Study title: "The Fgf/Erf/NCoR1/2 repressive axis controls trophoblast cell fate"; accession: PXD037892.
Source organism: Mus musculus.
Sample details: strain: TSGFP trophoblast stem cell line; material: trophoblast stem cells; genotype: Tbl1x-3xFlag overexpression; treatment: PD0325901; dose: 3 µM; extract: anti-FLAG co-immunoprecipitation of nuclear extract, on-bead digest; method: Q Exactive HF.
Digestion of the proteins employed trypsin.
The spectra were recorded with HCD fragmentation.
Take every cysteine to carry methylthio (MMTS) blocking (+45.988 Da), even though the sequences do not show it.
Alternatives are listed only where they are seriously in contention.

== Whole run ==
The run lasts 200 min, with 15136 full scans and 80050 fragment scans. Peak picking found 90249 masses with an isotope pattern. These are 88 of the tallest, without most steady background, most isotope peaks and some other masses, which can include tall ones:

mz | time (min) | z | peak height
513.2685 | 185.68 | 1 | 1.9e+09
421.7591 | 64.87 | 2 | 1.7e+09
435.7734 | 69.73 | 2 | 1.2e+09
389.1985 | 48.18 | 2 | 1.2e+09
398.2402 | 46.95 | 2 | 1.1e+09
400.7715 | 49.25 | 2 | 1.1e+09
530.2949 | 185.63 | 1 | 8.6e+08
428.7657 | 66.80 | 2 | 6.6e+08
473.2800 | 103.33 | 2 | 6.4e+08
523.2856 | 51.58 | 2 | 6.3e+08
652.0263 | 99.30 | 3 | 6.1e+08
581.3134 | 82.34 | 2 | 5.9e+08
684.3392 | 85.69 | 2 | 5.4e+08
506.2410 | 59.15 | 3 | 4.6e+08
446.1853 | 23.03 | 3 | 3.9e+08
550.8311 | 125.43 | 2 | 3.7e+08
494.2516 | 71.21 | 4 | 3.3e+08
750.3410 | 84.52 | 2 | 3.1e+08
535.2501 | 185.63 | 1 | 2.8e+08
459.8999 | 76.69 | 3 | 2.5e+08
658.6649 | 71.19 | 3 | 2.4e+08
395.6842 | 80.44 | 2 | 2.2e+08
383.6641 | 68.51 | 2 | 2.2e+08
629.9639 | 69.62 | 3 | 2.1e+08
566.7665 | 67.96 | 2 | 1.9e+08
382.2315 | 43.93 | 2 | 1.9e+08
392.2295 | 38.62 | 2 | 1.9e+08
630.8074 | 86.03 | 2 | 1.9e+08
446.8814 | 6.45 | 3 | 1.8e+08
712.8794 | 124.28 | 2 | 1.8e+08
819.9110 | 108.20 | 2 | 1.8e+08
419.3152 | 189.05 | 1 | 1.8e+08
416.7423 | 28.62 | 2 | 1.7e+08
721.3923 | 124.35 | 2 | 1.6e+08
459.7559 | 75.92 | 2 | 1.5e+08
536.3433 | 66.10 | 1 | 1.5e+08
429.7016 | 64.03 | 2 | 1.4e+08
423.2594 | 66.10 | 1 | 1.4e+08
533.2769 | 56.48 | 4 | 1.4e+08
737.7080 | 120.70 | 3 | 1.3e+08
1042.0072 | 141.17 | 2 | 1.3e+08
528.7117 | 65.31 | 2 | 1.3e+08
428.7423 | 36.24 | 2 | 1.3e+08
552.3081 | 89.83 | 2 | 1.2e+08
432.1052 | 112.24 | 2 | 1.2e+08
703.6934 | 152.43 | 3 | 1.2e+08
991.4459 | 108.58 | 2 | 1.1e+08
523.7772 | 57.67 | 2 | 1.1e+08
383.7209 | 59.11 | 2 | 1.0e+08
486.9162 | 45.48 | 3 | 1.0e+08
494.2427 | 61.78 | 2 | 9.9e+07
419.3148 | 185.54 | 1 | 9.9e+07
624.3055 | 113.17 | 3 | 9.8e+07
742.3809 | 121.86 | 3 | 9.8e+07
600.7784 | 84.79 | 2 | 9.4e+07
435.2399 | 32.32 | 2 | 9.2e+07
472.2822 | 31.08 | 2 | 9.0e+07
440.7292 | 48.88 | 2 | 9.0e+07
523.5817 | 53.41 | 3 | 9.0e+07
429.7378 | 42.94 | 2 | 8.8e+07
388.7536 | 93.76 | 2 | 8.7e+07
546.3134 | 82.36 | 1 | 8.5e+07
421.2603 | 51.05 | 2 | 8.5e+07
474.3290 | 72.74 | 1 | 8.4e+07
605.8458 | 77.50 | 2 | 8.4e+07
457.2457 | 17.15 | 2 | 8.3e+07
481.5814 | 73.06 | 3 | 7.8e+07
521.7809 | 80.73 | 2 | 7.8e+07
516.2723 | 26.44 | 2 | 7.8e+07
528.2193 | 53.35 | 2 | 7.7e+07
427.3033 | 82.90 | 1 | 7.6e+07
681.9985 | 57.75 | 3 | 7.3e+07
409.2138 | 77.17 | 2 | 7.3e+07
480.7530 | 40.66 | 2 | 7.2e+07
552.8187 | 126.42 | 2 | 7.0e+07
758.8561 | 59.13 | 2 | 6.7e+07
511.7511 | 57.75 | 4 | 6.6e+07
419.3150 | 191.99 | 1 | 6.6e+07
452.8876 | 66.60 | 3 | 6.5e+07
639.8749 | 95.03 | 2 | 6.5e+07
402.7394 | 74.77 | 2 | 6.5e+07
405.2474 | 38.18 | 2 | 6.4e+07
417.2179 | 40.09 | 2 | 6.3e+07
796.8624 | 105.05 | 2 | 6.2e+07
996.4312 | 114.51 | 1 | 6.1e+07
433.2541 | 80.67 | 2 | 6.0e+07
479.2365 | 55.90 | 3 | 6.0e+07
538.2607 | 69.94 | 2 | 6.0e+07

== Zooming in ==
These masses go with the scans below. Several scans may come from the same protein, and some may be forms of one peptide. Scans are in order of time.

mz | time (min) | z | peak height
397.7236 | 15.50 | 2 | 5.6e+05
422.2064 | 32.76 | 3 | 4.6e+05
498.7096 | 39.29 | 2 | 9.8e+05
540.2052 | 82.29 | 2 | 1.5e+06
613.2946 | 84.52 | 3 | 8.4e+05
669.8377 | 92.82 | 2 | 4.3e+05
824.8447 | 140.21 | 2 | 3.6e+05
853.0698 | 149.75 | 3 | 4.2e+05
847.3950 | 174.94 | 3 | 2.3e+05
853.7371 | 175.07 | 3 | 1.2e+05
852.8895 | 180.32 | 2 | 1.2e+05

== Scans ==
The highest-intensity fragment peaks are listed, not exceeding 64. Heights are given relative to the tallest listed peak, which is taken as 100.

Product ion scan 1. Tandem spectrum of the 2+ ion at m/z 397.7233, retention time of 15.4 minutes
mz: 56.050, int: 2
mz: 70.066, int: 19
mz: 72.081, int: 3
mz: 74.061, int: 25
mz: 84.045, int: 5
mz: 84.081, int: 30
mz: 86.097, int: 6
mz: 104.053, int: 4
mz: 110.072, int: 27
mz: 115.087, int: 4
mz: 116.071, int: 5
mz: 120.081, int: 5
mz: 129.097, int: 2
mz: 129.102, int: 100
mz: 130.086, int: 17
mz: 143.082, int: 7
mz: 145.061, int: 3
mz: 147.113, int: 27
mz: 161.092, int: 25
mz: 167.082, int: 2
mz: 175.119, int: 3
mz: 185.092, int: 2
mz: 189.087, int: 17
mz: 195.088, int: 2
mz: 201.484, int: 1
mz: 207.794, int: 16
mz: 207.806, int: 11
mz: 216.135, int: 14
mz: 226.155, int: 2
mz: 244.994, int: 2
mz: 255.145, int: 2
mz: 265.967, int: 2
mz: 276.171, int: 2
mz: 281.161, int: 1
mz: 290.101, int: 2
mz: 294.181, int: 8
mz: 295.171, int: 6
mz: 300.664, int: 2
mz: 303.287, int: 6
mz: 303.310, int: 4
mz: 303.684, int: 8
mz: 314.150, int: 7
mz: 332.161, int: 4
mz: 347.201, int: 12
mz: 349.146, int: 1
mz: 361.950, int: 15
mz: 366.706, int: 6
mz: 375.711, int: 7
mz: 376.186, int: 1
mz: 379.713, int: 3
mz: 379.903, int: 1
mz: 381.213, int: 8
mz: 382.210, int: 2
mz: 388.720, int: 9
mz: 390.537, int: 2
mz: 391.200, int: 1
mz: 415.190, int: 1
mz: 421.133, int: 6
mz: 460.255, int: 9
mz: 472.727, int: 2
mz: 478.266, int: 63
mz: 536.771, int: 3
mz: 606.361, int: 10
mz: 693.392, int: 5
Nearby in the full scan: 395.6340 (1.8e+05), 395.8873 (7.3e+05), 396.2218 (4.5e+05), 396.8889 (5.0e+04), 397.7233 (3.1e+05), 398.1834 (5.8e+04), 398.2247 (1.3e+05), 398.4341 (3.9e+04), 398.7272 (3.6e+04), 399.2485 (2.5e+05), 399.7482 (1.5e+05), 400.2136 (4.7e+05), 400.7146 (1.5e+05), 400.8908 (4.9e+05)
Best candidate: TSKPSFK 99%
From: Probable helicase senataxin (Setx, A2AKX3)
Peak annotations:
| m/z | ion |
|---|---|
| 147.113 | y1 +K |
| 294.181 | y2 +F |
| 381.213 | y3 +S |
| 478.266 | y4 +P |
| 606.361 | y5 +K |
| 303.684 | y5++ |
| 693.392 | y6 +S |
| 347.201 | y6++ |
| 189.087 | b2 +TS |
| 129.102 | y1-H2O |
| 130.086 | y1-NH3 |
| 276.171 | y2-H2O |
| 460.255 | y4-H2O |
| 295.171 | y5-NH3++ |
| 74.061 | a1 |
| 161.092 | a2 |
| 388.720 | prec-H2O++ |
| 167.082 | int PS-H2O |
| 185.092 | int PS |
| 216.135 | int SK |
| 226.155 | int KP |
| 314.150 | int PSF-H2O |
| 332.161 | int PSF |
| 70.066 | P immonium |
| 84.081 | K-NH3 immonium |
| 120.081 | F immonium |

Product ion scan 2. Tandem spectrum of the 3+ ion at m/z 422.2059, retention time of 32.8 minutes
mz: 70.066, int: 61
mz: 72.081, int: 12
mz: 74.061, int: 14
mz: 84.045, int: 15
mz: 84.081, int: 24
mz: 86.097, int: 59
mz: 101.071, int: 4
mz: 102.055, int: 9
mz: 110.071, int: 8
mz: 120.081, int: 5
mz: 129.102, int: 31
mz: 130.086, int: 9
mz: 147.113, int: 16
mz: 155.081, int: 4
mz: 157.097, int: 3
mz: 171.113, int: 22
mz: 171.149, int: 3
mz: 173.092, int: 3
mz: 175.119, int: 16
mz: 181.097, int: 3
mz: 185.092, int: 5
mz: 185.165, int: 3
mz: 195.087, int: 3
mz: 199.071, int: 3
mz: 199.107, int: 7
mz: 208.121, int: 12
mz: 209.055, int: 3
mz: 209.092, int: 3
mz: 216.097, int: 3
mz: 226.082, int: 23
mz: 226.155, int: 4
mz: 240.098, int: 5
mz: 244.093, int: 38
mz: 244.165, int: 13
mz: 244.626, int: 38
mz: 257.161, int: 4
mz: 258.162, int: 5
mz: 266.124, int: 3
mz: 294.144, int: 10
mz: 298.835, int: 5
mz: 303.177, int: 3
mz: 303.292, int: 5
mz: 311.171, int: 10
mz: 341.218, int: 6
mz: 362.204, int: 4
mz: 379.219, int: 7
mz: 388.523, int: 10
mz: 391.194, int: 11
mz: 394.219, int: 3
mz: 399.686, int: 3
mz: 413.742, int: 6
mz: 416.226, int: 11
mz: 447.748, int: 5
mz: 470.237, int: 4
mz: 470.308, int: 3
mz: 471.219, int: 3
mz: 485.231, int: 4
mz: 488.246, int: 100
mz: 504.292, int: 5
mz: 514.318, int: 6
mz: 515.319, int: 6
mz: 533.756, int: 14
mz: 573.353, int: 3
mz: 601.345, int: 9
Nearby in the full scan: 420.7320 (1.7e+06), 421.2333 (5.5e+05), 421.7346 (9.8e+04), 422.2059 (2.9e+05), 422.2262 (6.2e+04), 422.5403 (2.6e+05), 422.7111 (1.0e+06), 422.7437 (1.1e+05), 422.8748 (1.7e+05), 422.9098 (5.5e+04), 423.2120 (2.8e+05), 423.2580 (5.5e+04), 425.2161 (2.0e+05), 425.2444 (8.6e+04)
Best candidate: TPPSFKEESDK 80%
From: Probable helicase senataxin (Setx, A2AKX3), if the peptide is right
Peak annotations:
| m/z | ion |
|---|---|
| 147.113 | y1 +K |
| 74.061 | y1++ |
| 485.231 | y8++ |
| 533.756 | y9++ +P |
| 388.523 | y10+++ +P |
| 199.107 | b2 +TP |
| 129.102 | y1-H2O |
| 130.086 | y1-NH3 |
| 181.097 | b2-H2O |
| 171.113 | a2 |
| 70.066 | P immonium |
| 84.045 | E-H2O immonium |
| 84.081 | K-NH3 immonium |
| 102.055 | E immonium |
| 120.081 | F immonium |

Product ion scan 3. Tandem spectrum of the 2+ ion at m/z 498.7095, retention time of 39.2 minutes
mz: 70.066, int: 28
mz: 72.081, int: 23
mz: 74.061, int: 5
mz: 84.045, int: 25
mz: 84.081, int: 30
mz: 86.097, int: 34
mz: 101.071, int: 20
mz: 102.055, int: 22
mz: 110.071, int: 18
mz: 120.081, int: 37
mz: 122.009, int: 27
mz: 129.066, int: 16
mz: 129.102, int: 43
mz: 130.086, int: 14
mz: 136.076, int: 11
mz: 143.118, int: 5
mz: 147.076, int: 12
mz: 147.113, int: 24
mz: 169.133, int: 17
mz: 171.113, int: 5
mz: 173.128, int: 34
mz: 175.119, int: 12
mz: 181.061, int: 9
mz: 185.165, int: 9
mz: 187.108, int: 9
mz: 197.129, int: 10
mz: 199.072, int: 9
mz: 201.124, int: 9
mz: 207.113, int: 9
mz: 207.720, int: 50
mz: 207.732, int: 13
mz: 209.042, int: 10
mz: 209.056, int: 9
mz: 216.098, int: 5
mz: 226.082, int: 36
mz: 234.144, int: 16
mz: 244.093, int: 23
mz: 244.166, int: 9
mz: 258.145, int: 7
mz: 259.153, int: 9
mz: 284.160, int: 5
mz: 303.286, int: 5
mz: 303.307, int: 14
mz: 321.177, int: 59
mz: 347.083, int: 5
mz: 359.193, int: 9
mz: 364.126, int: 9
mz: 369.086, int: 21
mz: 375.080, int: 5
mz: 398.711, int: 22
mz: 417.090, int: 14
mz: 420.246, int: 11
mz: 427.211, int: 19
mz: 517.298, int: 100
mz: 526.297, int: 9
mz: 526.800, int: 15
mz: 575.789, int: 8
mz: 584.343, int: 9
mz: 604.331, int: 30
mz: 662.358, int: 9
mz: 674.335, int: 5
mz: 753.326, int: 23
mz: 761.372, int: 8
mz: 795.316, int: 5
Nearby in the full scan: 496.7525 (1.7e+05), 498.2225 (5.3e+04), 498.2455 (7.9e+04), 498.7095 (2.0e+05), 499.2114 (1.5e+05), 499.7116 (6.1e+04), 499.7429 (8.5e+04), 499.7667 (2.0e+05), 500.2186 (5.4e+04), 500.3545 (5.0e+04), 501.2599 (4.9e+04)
Best candidate: ENCSPVSSK 99%
From: Probable helicase senataxin (Setx, A2AKX3)
Peak annotations:
| m/z | ion |
|---|---|
| 147.113 | y1 +K |
| 234.144 | y2 +S |
| 321.177 | y3 +S |
| 420.246 | y4 +V |
| 517.298 | y5 +P |
| 259.153 | y5++ |
| 604.331 | y6 +S |
| 753.326 | y7 +C |
| 244.093 | b2 +EN |
| 129.102 | y1-H2O |
| 130.086 | y1-NH3 |
| 226.082 | b2-H2O |
| 375.080 | b3-H2O |
| 102.055 | a1 |
| 216.098 | a2 |
| 284.160 | int SPV |
| 70.066 | P immonium |
| 72.081 | V immonium |
| 84.045 | E-H2O immonium |
| 84.081 | K-NH3 immonium |

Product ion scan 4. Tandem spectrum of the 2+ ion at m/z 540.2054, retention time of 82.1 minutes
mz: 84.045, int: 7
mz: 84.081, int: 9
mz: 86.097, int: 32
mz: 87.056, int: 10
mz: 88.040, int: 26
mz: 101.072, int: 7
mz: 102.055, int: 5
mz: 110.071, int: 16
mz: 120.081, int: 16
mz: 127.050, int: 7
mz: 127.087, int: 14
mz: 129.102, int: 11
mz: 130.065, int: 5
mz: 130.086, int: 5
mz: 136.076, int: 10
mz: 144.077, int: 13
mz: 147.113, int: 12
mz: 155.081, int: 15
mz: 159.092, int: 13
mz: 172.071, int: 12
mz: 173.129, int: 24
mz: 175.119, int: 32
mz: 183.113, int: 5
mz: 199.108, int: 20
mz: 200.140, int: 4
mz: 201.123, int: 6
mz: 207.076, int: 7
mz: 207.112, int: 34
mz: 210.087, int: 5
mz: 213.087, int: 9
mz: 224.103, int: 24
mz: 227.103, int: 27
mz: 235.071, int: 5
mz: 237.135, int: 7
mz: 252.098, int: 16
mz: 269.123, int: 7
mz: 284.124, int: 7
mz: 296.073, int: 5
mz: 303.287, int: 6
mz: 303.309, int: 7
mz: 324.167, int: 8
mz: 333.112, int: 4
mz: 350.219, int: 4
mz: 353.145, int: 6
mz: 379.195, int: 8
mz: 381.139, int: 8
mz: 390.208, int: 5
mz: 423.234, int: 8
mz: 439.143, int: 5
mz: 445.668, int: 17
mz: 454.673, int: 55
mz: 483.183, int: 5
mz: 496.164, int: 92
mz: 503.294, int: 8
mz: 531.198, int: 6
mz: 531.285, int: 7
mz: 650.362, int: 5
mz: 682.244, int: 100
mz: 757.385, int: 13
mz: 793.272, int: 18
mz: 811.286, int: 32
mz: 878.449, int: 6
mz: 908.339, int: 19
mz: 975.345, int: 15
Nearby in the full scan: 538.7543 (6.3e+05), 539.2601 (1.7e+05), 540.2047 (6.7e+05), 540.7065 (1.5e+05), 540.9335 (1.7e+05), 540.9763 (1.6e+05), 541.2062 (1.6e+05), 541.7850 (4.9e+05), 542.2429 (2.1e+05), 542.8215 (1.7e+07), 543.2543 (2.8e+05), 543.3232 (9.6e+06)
Best candidate: NGPEWGCDR 99%
From: Probable helicase senataxin (Setx, A2AKX3)
Peak annotations:
| m/z | ion |
|---|---|
| 175.119 | y1 +R |
| 439.143 | y3 +CD |
| 496.164 | y4 +G |
| 682.244 | y5 +W |
| 811.286 | y6 +E |
| 908.339 | y7 +P |
| 454.673 | y7++ |
| 483.183 | y8++ +G |
| 172.071 | b2 +NG |
| 269.123 | b3 +P |
| 333.112 | y5-NH3++ |
| 793.272 | y6-H2O |
| 445.668 | y7-H2O++ |
| 252.098 | b3-NH3 |
| 381.139 | b4-NH3 |
| 87.056 | a1 |
| 144.077 | a2 |
| 531.198 | prec-H2O++ |
| 127.087 | int GP-CO |
| 155.081 | int GP |
| 199.108 | int PE-CO |
| 227.103 | int PE |
| 284.124 | int GPE |
| 84.045 | E-H2O immonium |
| 88.040 | D immonium |
| 102.055 | E immonium |
| 159.092 | W immonium |

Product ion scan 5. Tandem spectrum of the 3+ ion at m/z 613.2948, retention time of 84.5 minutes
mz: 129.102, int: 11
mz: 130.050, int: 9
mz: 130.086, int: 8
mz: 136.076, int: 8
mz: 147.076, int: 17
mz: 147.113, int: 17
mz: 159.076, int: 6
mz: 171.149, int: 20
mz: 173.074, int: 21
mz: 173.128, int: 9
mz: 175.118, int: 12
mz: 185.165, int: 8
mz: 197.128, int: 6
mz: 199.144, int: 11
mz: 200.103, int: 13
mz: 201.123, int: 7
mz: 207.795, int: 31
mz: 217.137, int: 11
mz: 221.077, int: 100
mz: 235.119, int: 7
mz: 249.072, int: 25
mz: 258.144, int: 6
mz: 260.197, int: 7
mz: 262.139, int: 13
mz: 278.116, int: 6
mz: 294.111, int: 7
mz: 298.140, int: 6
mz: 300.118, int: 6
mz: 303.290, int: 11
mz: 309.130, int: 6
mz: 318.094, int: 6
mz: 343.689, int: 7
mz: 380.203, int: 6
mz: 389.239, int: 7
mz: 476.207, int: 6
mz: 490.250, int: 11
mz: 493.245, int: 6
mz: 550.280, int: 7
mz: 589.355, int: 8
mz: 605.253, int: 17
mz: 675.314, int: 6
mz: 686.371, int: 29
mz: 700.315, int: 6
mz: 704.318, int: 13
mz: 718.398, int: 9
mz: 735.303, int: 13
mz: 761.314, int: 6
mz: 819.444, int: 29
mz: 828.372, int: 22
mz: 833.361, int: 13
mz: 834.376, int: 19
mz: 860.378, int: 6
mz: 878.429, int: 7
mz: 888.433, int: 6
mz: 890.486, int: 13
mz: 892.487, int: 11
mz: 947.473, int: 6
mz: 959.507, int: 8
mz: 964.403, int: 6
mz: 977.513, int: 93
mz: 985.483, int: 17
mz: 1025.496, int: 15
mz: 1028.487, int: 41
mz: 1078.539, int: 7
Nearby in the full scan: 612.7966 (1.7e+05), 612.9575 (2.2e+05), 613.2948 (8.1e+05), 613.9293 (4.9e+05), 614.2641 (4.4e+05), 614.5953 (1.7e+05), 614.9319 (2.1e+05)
Best candidate: EDSIGHNVPSDPVLDDK selected as M+1 90%
From: Probable helicase senataxin (Setx, A2AKX3)
Peak annotations:
| m/z | ion |
|---|---|
| 147.113 | y1 +K |
| 262.139 | y2 +D |
| 490.250 | y4 +LD |
| 686.371 | y6 +PV |
| 343.689 | y6++ |
| 888.433 | y8 +SD |
| 985.483 | y9 +P |
| 493.245 | y9++ |
| 129.102 | y1-H2O |
| 130.086 | y1-NH3 |
| 735.303 | b7-H2O |
| 834.376 | b8-H2O |

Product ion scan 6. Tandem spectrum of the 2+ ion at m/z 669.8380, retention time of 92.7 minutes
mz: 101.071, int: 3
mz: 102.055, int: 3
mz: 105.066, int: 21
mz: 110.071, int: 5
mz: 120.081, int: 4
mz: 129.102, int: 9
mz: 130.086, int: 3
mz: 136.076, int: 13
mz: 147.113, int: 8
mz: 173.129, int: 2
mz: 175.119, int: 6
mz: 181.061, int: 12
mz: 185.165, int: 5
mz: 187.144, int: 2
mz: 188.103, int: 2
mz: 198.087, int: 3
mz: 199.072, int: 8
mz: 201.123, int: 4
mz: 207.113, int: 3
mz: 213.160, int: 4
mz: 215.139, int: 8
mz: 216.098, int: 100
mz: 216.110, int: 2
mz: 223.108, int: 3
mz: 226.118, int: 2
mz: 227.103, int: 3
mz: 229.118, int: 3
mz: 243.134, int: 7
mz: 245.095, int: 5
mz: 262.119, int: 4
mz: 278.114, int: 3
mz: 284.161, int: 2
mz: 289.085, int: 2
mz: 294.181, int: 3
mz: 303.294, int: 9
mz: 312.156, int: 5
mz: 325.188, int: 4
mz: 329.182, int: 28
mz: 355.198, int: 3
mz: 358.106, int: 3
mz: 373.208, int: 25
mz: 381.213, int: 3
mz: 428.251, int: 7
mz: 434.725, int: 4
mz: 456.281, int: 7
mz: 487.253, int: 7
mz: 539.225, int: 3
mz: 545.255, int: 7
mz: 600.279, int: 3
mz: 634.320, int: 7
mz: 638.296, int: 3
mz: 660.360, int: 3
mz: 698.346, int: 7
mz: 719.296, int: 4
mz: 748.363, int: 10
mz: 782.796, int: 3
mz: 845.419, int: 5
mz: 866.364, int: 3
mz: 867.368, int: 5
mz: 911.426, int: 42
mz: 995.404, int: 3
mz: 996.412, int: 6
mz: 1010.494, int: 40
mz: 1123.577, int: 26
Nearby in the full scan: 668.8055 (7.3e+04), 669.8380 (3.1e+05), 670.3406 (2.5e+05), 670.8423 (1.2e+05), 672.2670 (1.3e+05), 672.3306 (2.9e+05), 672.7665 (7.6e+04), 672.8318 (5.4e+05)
Best candidate: SQIVYNFNPEK 99%
From: Probable helicase senataxin (Setx, A2AKX3)
Peak annotations:
| m/z | ion |
|---|---|
| 147.113 | y1 +K |
| 373.208 | y3 +PE |
| 487.253 | y4 +N |
| 634.320 | y5 +F |
| 748.363 | y6 +N |
| 911.426 | y7 +Y |
| 1010.494 | y8 +V |
| 1123.577 | y9 +I |
| 216.098 | b2 +SQ |
| 329.182 | b3 +I |
| 428.251 | b4 +V |
| 129.102 | y1-H2O |
| 130.086 | y1-NH3 |
| 355.198 | y3-H2O |
| 198.087 | b2-H2O |
| 199.072 | b2-NH3 |
| 312.156 | b3-NH3 |
| 188.103 | a2 |
| 185.165 | int IV-CO |
| 213.160 | int IV |
| 227.103 | int PE |
| 262.119 | int NF |
| 278.114 | int YN |
| 539.225 | int YNFN |
| 101.071 | Q immonium |
| 102.055 | E immonium |
| 120.081 | F immonium |
| 136.076 | Y immonium |

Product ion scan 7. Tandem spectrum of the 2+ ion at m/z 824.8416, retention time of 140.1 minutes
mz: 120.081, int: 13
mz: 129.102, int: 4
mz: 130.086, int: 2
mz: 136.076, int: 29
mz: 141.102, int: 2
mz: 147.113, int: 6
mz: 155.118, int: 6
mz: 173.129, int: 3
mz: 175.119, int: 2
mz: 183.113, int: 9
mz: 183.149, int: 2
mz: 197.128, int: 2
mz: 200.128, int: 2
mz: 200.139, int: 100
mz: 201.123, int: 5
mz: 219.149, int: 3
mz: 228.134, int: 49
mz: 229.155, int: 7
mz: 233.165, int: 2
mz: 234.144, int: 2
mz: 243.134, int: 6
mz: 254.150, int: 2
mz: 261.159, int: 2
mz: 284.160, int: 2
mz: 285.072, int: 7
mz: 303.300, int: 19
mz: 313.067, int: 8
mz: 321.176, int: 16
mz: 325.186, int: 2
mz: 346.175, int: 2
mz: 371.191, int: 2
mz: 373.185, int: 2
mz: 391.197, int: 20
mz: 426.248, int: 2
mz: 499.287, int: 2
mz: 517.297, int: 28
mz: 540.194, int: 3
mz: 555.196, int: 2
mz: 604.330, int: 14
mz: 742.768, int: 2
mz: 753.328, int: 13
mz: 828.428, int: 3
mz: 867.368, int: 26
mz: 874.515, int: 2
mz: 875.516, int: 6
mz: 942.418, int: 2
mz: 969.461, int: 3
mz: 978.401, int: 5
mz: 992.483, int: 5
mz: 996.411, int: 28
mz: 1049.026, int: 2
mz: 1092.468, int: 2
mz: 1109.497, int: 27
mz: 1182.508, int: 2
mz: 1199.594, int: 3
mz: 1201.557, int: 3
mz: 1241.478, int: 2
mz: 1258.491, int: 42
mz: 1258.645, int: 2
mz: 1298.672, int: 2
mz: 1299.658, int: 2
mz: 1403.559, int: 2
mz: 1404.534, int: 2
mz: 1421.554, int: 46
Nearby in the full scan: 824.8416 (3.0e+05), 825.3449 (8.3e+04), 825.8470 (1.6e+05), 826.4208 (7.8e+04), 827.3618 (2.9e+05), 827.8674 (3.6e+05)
Relative to scan 3, the neutral mass is about 652.26 Da heavier. Recurring here: that scan's y1, y2, y3, y5, y6 and y7.
Best candidate: NIYCLENCSPVSSK 99%
From: Probable helicase senataxin (Setx, A2AKX3)
Peak annotations:
| m/z | ion |
|---|---|
| 147.113 | y1 +K |
| 234.144 | y2 +S |
| 321.176 | y3 +S |
| 517.297 | y5 +PV |
| 604.330 | y6 +S |
| 753.328 | y7 +C |
| 867.368 | y8 +N |
| 996.411 | y9 +E |
| 1109.497 | y10 +L |
| 1258.491 | y11 +C |
| 1421.554 | y12 +Y |
| 228.134 | b2 +NI |
| 391.197 | b3 +Y |
| 540.194 | b4 +C |
| 129.102 | y1-H2O |
| 130.086 | y1-NH3 |
| 499.287 | y5-H2O |
| 978.401 | y9-H2O |
| 1092.468 | y10-NH3 |
| 1404.534 | y12-NH3 |
| 373.185 | b3-H2O |
| 200.139 | a2 |
| 197.128 | int PV |
| 243.134 | int LE |
| 284.160 | int SPV |
| 285.072 | int YC-CO |
| 313.067 | int YC |
| 371.191 | int SPVS |
| 555.196 | int YCLE |
| 136.076 | Y immonium |

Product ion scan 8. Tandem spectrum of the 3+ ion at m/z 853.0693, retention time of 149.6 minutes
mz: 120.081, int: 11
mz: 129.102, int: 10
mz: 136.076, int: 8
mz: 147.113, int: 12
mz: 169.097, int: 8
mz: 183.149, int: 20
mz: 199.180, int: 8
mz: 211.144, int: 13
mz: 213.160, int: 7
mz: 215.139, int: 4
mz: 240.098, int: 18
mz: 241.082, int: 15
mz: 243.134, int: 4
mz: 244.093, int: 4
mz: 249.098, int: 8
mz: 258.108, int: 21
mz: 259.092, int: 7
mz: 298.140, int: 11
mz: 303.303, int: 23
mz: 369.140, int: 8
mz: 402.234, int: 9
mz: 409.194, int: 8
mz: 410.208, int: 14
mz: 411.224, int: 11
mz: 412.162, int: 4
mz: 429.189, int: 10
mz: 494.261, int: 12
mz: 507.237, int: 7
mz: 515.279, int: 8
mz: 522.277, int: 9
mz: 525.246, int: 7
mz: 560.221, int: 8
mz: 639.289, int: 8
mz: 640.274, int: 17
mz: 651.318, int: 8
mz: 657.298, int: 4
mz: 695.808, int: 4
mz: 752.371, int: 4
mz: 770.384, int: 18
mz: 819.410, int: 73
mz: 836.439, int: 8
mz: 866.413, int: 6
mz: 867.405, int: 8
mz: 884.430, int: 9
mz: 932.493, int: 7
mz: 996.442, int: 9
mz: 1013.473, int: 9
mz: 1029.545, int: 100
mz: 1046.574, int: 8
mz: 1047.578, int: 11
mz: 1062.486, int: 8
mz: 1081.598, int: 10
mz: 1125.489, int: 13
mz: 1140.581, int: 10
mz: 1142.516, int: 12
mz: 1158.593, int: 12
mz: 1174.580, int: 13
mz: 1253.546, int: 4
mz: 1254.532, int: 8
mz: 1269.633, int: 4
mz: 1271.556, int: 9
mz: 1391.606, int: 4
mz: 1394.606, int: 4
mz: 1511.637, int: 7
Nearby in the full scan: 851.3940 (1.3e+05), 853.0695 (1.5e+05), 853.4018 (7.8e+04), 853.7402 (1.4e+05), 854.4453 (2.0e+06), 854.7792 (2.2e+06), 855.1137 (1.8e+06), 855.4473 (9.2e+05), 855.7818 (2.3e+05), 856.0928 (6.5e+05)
Best candidate: QHYIDLNEEEQEPLPAELCLK 99%
From: Probable helicase senataxin (Setx, A2AKX3)
Peak annotations:
| m/z | ion |
|---|---|
| 147.113 | y1 +K |
| 409.194 | y3 +CL |
| 522.277 | y4 +L |
| 651.318 | y5 +E |
| 819.410 | y7 +PA |
| 410.208 | y7++ |
| 932.493 | y8 +L |
| 1029.545 | y9 +P |
| 515.279 | y9++ |
| 1158.593 | y10 +E |
| 429.189 | b3 +QHY |
| 657.298 | b5 +ID |
| 770.384 | b6 +L |
| 884.430 | b7 +N |
| 1013.473 | b8 +E |
| 507.237 | b8++ |
| 1142.516 | b9 +E |
| 1271.556 | b10 +E |
| 129.102 | y1-H2O |
| 1140.581 | y10-H2O |
| 1269.633 | y11-NH3 |
| 249.098 | b2-NH3 |
| 412.162 | b3-NH3 |
| 525.246 | b4-NH3 |
| 639.289 | b5-H2O |
| 640.274 | b5-NH3 |
| 752.371 | b6-H2O |
| 866.413 | b7-H2O |
| 867.405 | b7-NH3 |
| 996.442 | b8-NH3 |
| 1125.489 | b9-NH3 |
| 1253.546 | b10-H2O |
| 1254.532 | b10-NH3 |
| 1511.637 | b12-NH3 |
| 169.097 | int PA |
| 183.149 | int PL-CO |
| 211.144 | int PL |
| 215.139 | int EL-CO |
| 240.098 | int EQ-H2O |
| 241.082 | int EE-H2O |
| 243.134 | int EL |
| 244.093 | int NE |
| 258.108 | int EQ |
| 259.092 | int EE |
| 298.140 | int PAE |
| 411.224 | int LPAE |
| 560.221 | int PAELC |
| 136.076 | Y immonium |

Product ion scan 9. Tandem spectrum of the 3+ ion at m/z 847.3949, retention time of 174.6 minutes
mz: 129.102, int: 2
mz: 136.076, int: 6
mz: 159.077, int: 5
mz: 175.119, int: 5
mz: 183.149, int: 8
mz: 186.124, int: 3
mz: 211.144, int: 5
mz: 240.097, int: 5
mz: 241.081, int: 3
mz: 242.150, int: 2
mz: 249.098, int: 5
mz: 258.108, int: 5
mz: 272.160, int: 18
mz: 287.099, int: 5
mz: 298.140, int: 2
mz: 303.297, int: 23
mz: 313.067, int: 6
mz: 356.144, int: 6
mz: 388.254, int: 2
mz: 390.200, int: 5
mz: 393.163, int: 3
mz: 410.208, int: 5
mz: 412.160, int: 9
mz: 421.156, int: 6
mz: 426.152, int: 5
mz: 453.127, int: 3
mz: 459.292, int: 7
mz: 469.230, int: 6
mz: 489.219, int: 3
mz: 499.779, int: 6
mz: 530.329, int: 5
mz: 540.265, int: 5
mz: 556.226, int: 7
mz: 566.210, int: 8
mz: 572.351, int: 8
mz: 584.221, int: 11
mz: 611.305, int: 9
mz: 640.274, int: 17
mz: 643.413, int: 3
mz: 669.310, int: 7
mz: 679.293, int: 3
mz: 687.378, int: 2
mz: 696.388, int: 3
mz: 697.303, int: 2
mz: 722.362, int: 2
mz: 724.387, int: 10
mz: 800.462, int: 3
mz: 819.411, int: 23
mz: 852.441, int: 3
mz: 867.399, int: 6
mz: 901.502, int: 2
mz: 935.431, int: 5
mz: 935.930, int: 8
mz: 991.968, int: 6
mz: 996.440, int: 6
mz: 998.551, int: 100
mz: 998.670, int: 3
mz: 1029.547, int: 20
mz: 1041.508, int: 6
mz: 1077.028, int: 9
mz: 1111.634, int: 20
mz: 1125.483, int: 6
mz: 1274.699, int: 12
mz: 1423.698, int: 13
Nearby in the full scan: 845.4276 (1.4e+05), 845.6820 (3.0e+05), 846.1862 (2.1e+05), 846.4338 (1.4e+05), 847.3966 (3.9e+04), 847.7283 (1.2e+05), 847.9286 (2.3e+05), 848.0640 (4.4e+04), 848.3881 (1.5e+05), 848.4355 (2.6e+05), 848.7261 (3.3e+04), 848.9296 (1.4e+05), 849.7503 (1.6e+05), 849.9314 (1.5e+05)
Against scan 8, this peptide measures about 17.02 Da lighter. Shared peaks include that scan's y7, y7++ and y9. Moved by the same mass: scan 8's b3 to 412.160, b5 to 640.274, b7 to 867.399, b8 to 996.440, b9 to 1125.483.
Best candidate: (-17.03)-QHYIDLNEEEQEPLPAELCLK 90%
From: Probable helicase senataxin (Setx, A2AKX3)
Peak annotations:
| m/z | ion |
|---|---|
| 722.362 | y6 |
| 819.411 | y7 +P |
| 410.208 | y7++ |
| 1029.547 | y9 +PL |
| 249.098 | b2 +(-17.03)-QH |
| 412.160 | b3 +Y |
| 640.274 | b5 +ID |
| 867.399 | b7 +LN |
| 996.440 | b8 +E |
| 1125.483 | b9 +E |
| 129.102 | y1-H2O |
| 298.140 | int PAE |
| 136.076 | Y immonium |
Probable co-eluting peptide: TGLCYLPEELAALQK, 2+, precursor 847.93. Ions: b2 159.077, b3 272.160, y3 388.254, b4 421.156, y4 459.292, y5 530.329, b5 584.221, y6 643.413, b6 697.303, y8 901.502, y9 998.551, y10 1111.634, y11 1274.699, y12 1423.698

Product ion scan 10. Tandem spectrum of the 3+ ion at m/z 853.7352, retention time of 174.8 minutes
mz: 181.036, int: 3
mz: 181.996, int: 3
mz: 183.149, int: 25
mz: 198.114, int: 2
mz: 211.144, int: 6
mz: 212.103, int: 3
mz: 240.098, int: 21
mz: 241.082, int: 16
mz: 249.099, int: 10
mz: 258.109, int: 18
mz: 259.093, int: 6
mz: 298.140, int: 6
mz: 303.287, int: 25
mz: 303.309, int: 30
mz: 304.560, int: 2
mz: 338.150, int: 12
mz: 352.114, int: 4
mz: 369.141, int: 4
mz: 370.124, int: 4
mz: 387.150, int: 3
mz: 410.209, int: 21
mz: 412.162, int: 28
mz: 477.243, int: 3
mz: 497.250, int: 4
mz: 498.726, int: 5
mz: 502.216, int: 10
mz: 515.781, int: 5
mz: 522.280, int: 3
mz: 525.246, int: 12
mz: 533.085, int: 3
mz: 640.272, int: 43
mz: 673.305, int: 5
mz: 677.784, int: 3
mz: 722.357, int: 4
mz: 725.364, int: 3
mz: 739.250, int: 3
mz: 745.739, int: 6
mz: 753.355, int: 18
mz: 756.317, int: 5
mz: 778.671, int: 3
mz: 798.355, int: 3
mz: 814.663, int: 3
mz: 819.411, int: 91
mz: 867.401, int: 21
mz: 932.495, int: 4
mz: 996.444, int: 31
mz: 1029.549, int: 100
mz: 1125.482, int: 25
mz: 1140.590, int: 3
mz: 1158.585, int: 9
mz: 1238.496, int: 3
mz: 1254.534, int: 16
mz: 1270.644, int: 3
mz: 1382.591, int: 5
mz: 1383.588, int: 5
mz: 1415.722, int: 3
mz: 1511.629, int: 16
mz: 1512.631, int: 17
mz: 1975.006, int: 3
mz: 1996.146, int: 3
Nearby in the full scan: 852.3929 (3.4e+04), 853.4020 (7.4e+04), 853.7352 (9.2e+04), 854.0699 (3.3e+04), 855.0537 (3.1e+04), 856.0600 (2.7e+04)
Best candidate: Q(+0.98)HYIDLNEEEQEPLPAELCLK selected as M+1 70%; QHYIDLN(+0.98)EEEQEPLPAELCLK selected as M+1 15%
From: Probable helicase senataxin (Setx, A2AKX3)
Peak annotations for the leading candidate:
| m/z | ion |
|---|---|
| 522.280 | y4 |
| 722.357 | y6 +AE |
| 819.411 | y7 +P |
| 410.209 | y7++ |
| 932.495 | y8 +L |
| 1029.549 | y9 +P |
| 1158.585 | y10 +E |
| 1140.590 | y10-H2O |
| 249.099 | b2-H2O |
| 412.162 | b3-H2O |
| 525.246 | b4-H2O |
| 640.272 | b5-H2O |
| 753.355 | b6-H2O |
| 867.401 | b7-H2O |
| 996.444 | b8-H2O |
| 498.726 | b8-H2O++ |
| 1125.482 | b9-H2O |
| 1254.534 | b10-H2O |
| 1382.591 | b11-H2O |
| 1511.629 | b12-H2O |
| 756.317 | b12-H2O++ |
| 183.149 | int PL-CO |
| 211.144 | int PL |
| 240.098 | int EQ-H2O |
| 241.082 | int EE-H2O |
| 258.109 | int EQ |
| 259.093 | int EE |
| 298.140 | int PAE |
| 369.141 | int EEQ-H2O |
| 387.150 | int EEQ |
| 673.305 | int PAELCL |
| 1383.588 | b11-H2O isotope |
| 1512.631 | b12-H2O isotope |

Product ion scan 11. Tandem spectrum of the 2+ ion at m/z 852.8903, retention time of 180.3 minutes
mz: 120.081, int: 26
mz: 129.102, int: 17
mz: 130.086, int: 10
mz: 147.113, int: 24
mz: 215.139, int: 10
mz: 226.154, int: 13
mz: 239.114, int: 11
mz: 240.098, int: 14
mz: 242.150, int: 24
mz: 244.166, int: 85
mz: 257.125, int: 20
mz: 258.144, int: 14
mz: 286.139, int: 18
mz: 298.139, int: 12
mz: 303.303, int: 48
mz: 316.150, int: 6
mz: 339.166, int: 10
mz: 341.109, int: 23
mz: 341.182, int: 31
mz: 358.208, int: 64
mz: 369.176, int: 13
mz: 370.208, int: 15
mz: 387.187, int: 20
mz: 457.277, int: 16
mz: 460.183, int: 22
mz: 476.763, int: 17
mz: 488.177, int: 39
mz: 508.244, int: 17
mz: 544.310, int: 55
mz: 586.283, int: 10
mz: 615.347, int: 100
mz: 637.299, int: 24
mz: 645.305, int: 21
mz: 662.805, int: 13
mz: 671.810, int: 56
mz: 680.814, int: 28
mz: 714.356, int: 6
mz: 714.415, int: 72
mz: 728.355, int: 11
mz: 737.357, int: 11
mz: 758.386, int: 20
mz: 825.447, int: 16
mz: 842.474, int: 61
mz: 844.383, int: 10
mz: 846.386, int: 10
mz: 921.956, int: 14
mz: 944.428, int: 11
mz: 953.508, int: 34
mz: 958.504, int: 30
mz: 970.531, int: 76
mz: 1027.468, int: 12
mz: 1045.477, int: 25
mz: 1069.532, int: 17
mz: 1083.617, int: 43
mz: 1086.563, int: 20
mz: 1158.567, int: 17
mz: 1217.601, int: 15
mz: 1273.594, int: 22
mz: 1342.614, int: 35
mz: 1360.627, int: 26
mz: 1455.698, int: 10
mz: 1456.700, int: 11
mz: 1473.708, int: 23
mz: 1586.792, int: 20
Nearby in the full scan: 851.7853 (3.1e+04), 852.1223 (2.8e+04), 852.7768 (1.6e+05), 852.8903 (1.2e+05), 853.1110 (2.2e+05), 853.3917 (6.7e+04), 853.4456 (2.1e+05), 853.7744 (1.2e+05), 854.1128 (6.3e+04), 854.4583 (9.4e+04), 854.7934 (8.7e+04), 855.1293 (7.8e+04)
Best candidate: (-17.03)-QNDFMQSILHTMEK 99%
From: Probable helicase senataxin (Setx, A2AKX3)
Peak annotations:
| m/z | ion |
|---|---|
| 147.113 | y1 +K |
| 508.244 | y4 +TME |
| 645.305 | y5 +H |
| 758.386 | y6 +L |
| 958.504 | y8 +SI |
| 1086.563 | y9 +Q |
| 1217.601 | y10 +M |
| 341.109 | b3 +(-17.03)-QND |
| 488.177 | b4 +F |
| 129.102 | y1-H2O |
| 130.086 | y1-NH3 |
| 258.144 | y2-H2O |
| 1069.532 | y9-NH3 |
| 460.183 | a4 |
| 844.383 | prec-NH3++ |
| 120.081 | F immonium |

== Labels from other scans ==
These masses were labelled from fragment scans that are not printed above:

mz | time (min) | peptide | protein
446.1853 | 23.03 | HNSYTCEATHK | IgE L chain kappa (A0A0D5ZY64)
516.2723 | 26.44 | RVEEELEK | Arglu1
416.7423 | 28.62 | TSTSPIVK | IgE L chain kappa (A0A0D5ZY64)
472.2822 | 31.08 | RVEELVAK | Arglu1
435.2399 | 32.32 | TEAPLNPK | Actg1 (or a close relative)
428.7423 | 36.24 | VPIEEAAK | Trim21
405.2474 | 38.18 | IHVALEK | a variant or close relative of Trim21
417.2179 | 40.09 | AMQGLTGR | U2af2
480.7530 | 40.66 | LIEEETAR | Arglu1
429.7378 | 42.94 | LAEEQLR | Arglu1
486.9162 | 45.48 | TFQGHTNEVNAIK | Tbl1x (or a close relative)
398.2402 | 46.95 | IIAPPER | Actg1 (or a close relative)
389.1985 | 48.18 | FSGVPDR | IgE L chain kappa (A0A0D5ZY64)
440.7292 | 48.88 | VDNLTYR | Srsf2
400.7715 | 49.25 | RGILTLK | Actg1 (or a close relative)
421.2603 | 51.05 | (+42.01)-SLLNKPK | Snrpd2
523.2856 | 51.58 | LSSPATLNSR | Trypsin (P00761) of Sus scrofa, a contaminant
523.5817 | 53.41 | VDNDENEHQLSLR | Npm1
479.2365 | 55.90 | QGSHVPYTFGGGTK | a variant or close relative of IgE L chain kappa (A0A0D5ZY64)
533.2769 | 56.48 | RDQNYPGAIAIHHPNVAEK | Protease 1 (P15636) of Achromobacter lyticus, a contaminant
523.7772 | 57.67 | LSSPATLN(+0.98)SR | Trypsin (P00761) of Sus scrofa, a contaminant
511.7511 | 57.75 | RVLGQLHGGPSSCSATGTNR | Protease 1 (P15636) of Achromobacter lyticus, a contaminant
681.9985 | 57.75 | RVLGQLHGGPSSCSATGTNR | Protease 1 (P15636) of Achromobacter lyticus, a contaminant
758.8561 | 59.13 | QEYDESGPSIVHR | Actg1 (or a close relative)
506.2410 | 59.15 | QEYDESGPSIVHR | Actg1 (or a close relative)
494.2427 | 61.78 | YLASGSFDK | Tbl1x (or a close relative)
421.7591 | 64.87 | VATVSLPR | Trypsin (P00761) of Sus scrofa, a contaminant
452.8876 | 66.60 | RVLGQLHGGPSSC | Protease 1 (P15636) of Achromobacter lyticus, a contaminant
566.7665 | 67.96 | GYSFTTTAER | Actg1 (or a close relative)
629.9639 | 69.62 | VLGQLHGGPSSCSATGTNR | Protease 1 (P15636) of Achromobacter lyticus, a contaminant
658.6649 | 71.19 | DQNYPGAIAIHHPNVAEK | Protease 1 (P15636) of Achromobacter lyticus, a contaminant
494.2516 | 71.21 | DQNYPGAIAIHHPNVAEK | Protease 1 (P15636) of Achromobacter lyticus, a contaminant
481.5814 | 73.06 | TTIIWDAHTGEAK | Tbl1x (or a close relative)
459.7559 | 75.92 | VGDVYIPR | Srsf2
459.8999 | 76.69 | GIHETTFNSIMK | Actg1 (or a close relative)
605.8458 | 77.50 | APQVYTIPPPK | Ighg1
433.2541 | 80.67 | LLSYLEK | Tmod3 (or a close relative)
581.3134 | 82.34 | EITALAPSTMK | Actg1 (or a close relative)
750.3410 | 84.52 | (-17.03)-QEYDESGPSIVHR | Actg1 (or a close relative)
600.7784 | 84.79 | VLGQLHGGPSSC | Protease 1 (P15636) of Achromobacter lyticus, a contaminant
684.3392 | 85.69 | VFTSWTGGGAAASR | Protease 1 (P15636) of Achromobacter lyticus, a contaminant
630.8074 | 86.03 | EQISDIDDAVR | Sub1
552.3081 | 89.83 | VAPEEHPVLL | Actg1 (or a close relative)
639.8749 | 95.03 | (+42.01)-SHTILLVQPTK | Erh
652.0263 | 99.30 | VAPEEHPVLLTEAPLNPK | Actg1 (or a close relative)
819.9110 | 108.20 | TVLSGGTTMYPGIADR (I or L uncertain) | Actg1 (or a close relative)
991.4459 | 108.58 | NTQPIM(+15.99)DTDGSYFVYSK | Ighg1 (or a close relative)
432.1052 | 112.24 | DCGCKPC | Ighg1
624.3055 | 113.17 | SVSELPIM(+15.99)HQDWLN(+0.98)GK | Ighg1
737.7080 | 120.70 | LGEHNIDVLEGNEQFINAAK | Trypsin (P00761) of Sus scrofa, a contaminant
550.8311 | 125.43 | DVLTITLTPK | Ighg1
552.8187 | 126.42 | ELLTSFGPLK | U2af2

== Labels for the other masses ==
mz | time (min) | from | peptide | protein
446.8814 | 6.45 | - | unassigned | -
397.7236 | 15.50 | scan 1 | TSKPSFK | Setx
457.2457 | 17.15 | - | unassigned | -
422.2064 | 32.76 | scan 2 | TPPSFKEESDK (uncertain) | Setx, if the peptide is right
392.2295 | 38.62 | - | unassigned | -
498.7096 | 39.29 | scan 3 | ENCSPVSSK | Setx
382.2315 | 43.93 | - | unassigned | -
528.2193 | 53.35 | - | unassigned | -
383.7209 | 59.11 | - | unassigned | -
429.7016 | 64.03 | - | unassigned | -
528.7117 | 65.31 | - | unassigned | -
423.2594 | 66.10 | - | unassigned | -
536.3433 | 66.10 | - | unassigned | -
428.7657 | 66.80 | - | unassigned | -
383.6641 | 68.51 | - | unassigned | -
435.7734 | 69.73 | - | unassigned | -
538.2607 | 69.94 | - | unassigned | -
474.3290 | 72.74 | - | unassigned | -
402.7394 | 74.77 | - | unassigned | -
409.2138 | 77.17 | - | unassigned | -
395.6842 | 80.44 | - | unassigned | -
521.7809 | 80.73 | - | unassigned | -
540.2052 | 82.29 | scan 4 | NGPEWGCDR | Setx
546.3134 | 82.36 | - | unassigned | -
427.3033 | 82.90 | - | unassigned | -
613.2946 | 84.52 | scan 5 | EDSIGHNVPSDPVLDDK selected as M+1 | Setx
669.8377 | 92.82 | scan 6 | SQIVYNFNPEK | Setx
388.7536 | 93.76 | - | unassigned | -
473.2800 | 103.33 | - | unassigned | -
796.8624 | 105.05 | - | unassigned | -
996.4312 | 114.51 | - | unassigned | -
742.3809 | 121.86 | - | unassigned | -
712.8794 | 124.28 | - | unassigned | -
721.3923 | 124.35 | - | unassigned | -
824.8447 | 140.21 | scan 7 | NIYCLENCSPVSSK | Setx
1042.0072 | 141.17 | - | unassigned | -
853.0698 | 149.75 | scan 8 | QHYIDLNEEEQEPLPAELCLK | Setx
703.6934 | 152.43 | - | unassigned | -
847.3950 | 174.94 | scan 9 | (-17.03)-QHYIDLNEEEQEPLPAELCLK | Setx
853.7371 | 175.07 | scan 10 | Q(+0.98)HYIDLNEEEQEPLPAELCLK selected as M+1 (uncertain) | Setx
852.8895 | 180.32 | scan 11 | (-17.03)-QNDFMQSILHTMEK | Setx
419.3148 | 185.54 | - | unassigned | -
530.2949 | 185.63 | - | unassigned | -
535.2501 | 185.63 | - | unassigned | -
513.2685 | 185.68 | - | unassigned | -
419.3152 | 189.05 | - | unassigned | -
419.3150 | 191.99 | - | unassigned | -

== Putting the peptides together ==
- Scans 1, 3, 4, 5, 6, 7, 8, 9, 10 and 11: 8 peptides of Probable helicase senataxin (Setx, A2AKX3). These scans cover residues 263-276, 353-363, 632-645, 669-689, 727-735, 772-778 and 830-846 of its 2646 residues. Scan 2 may belong here too.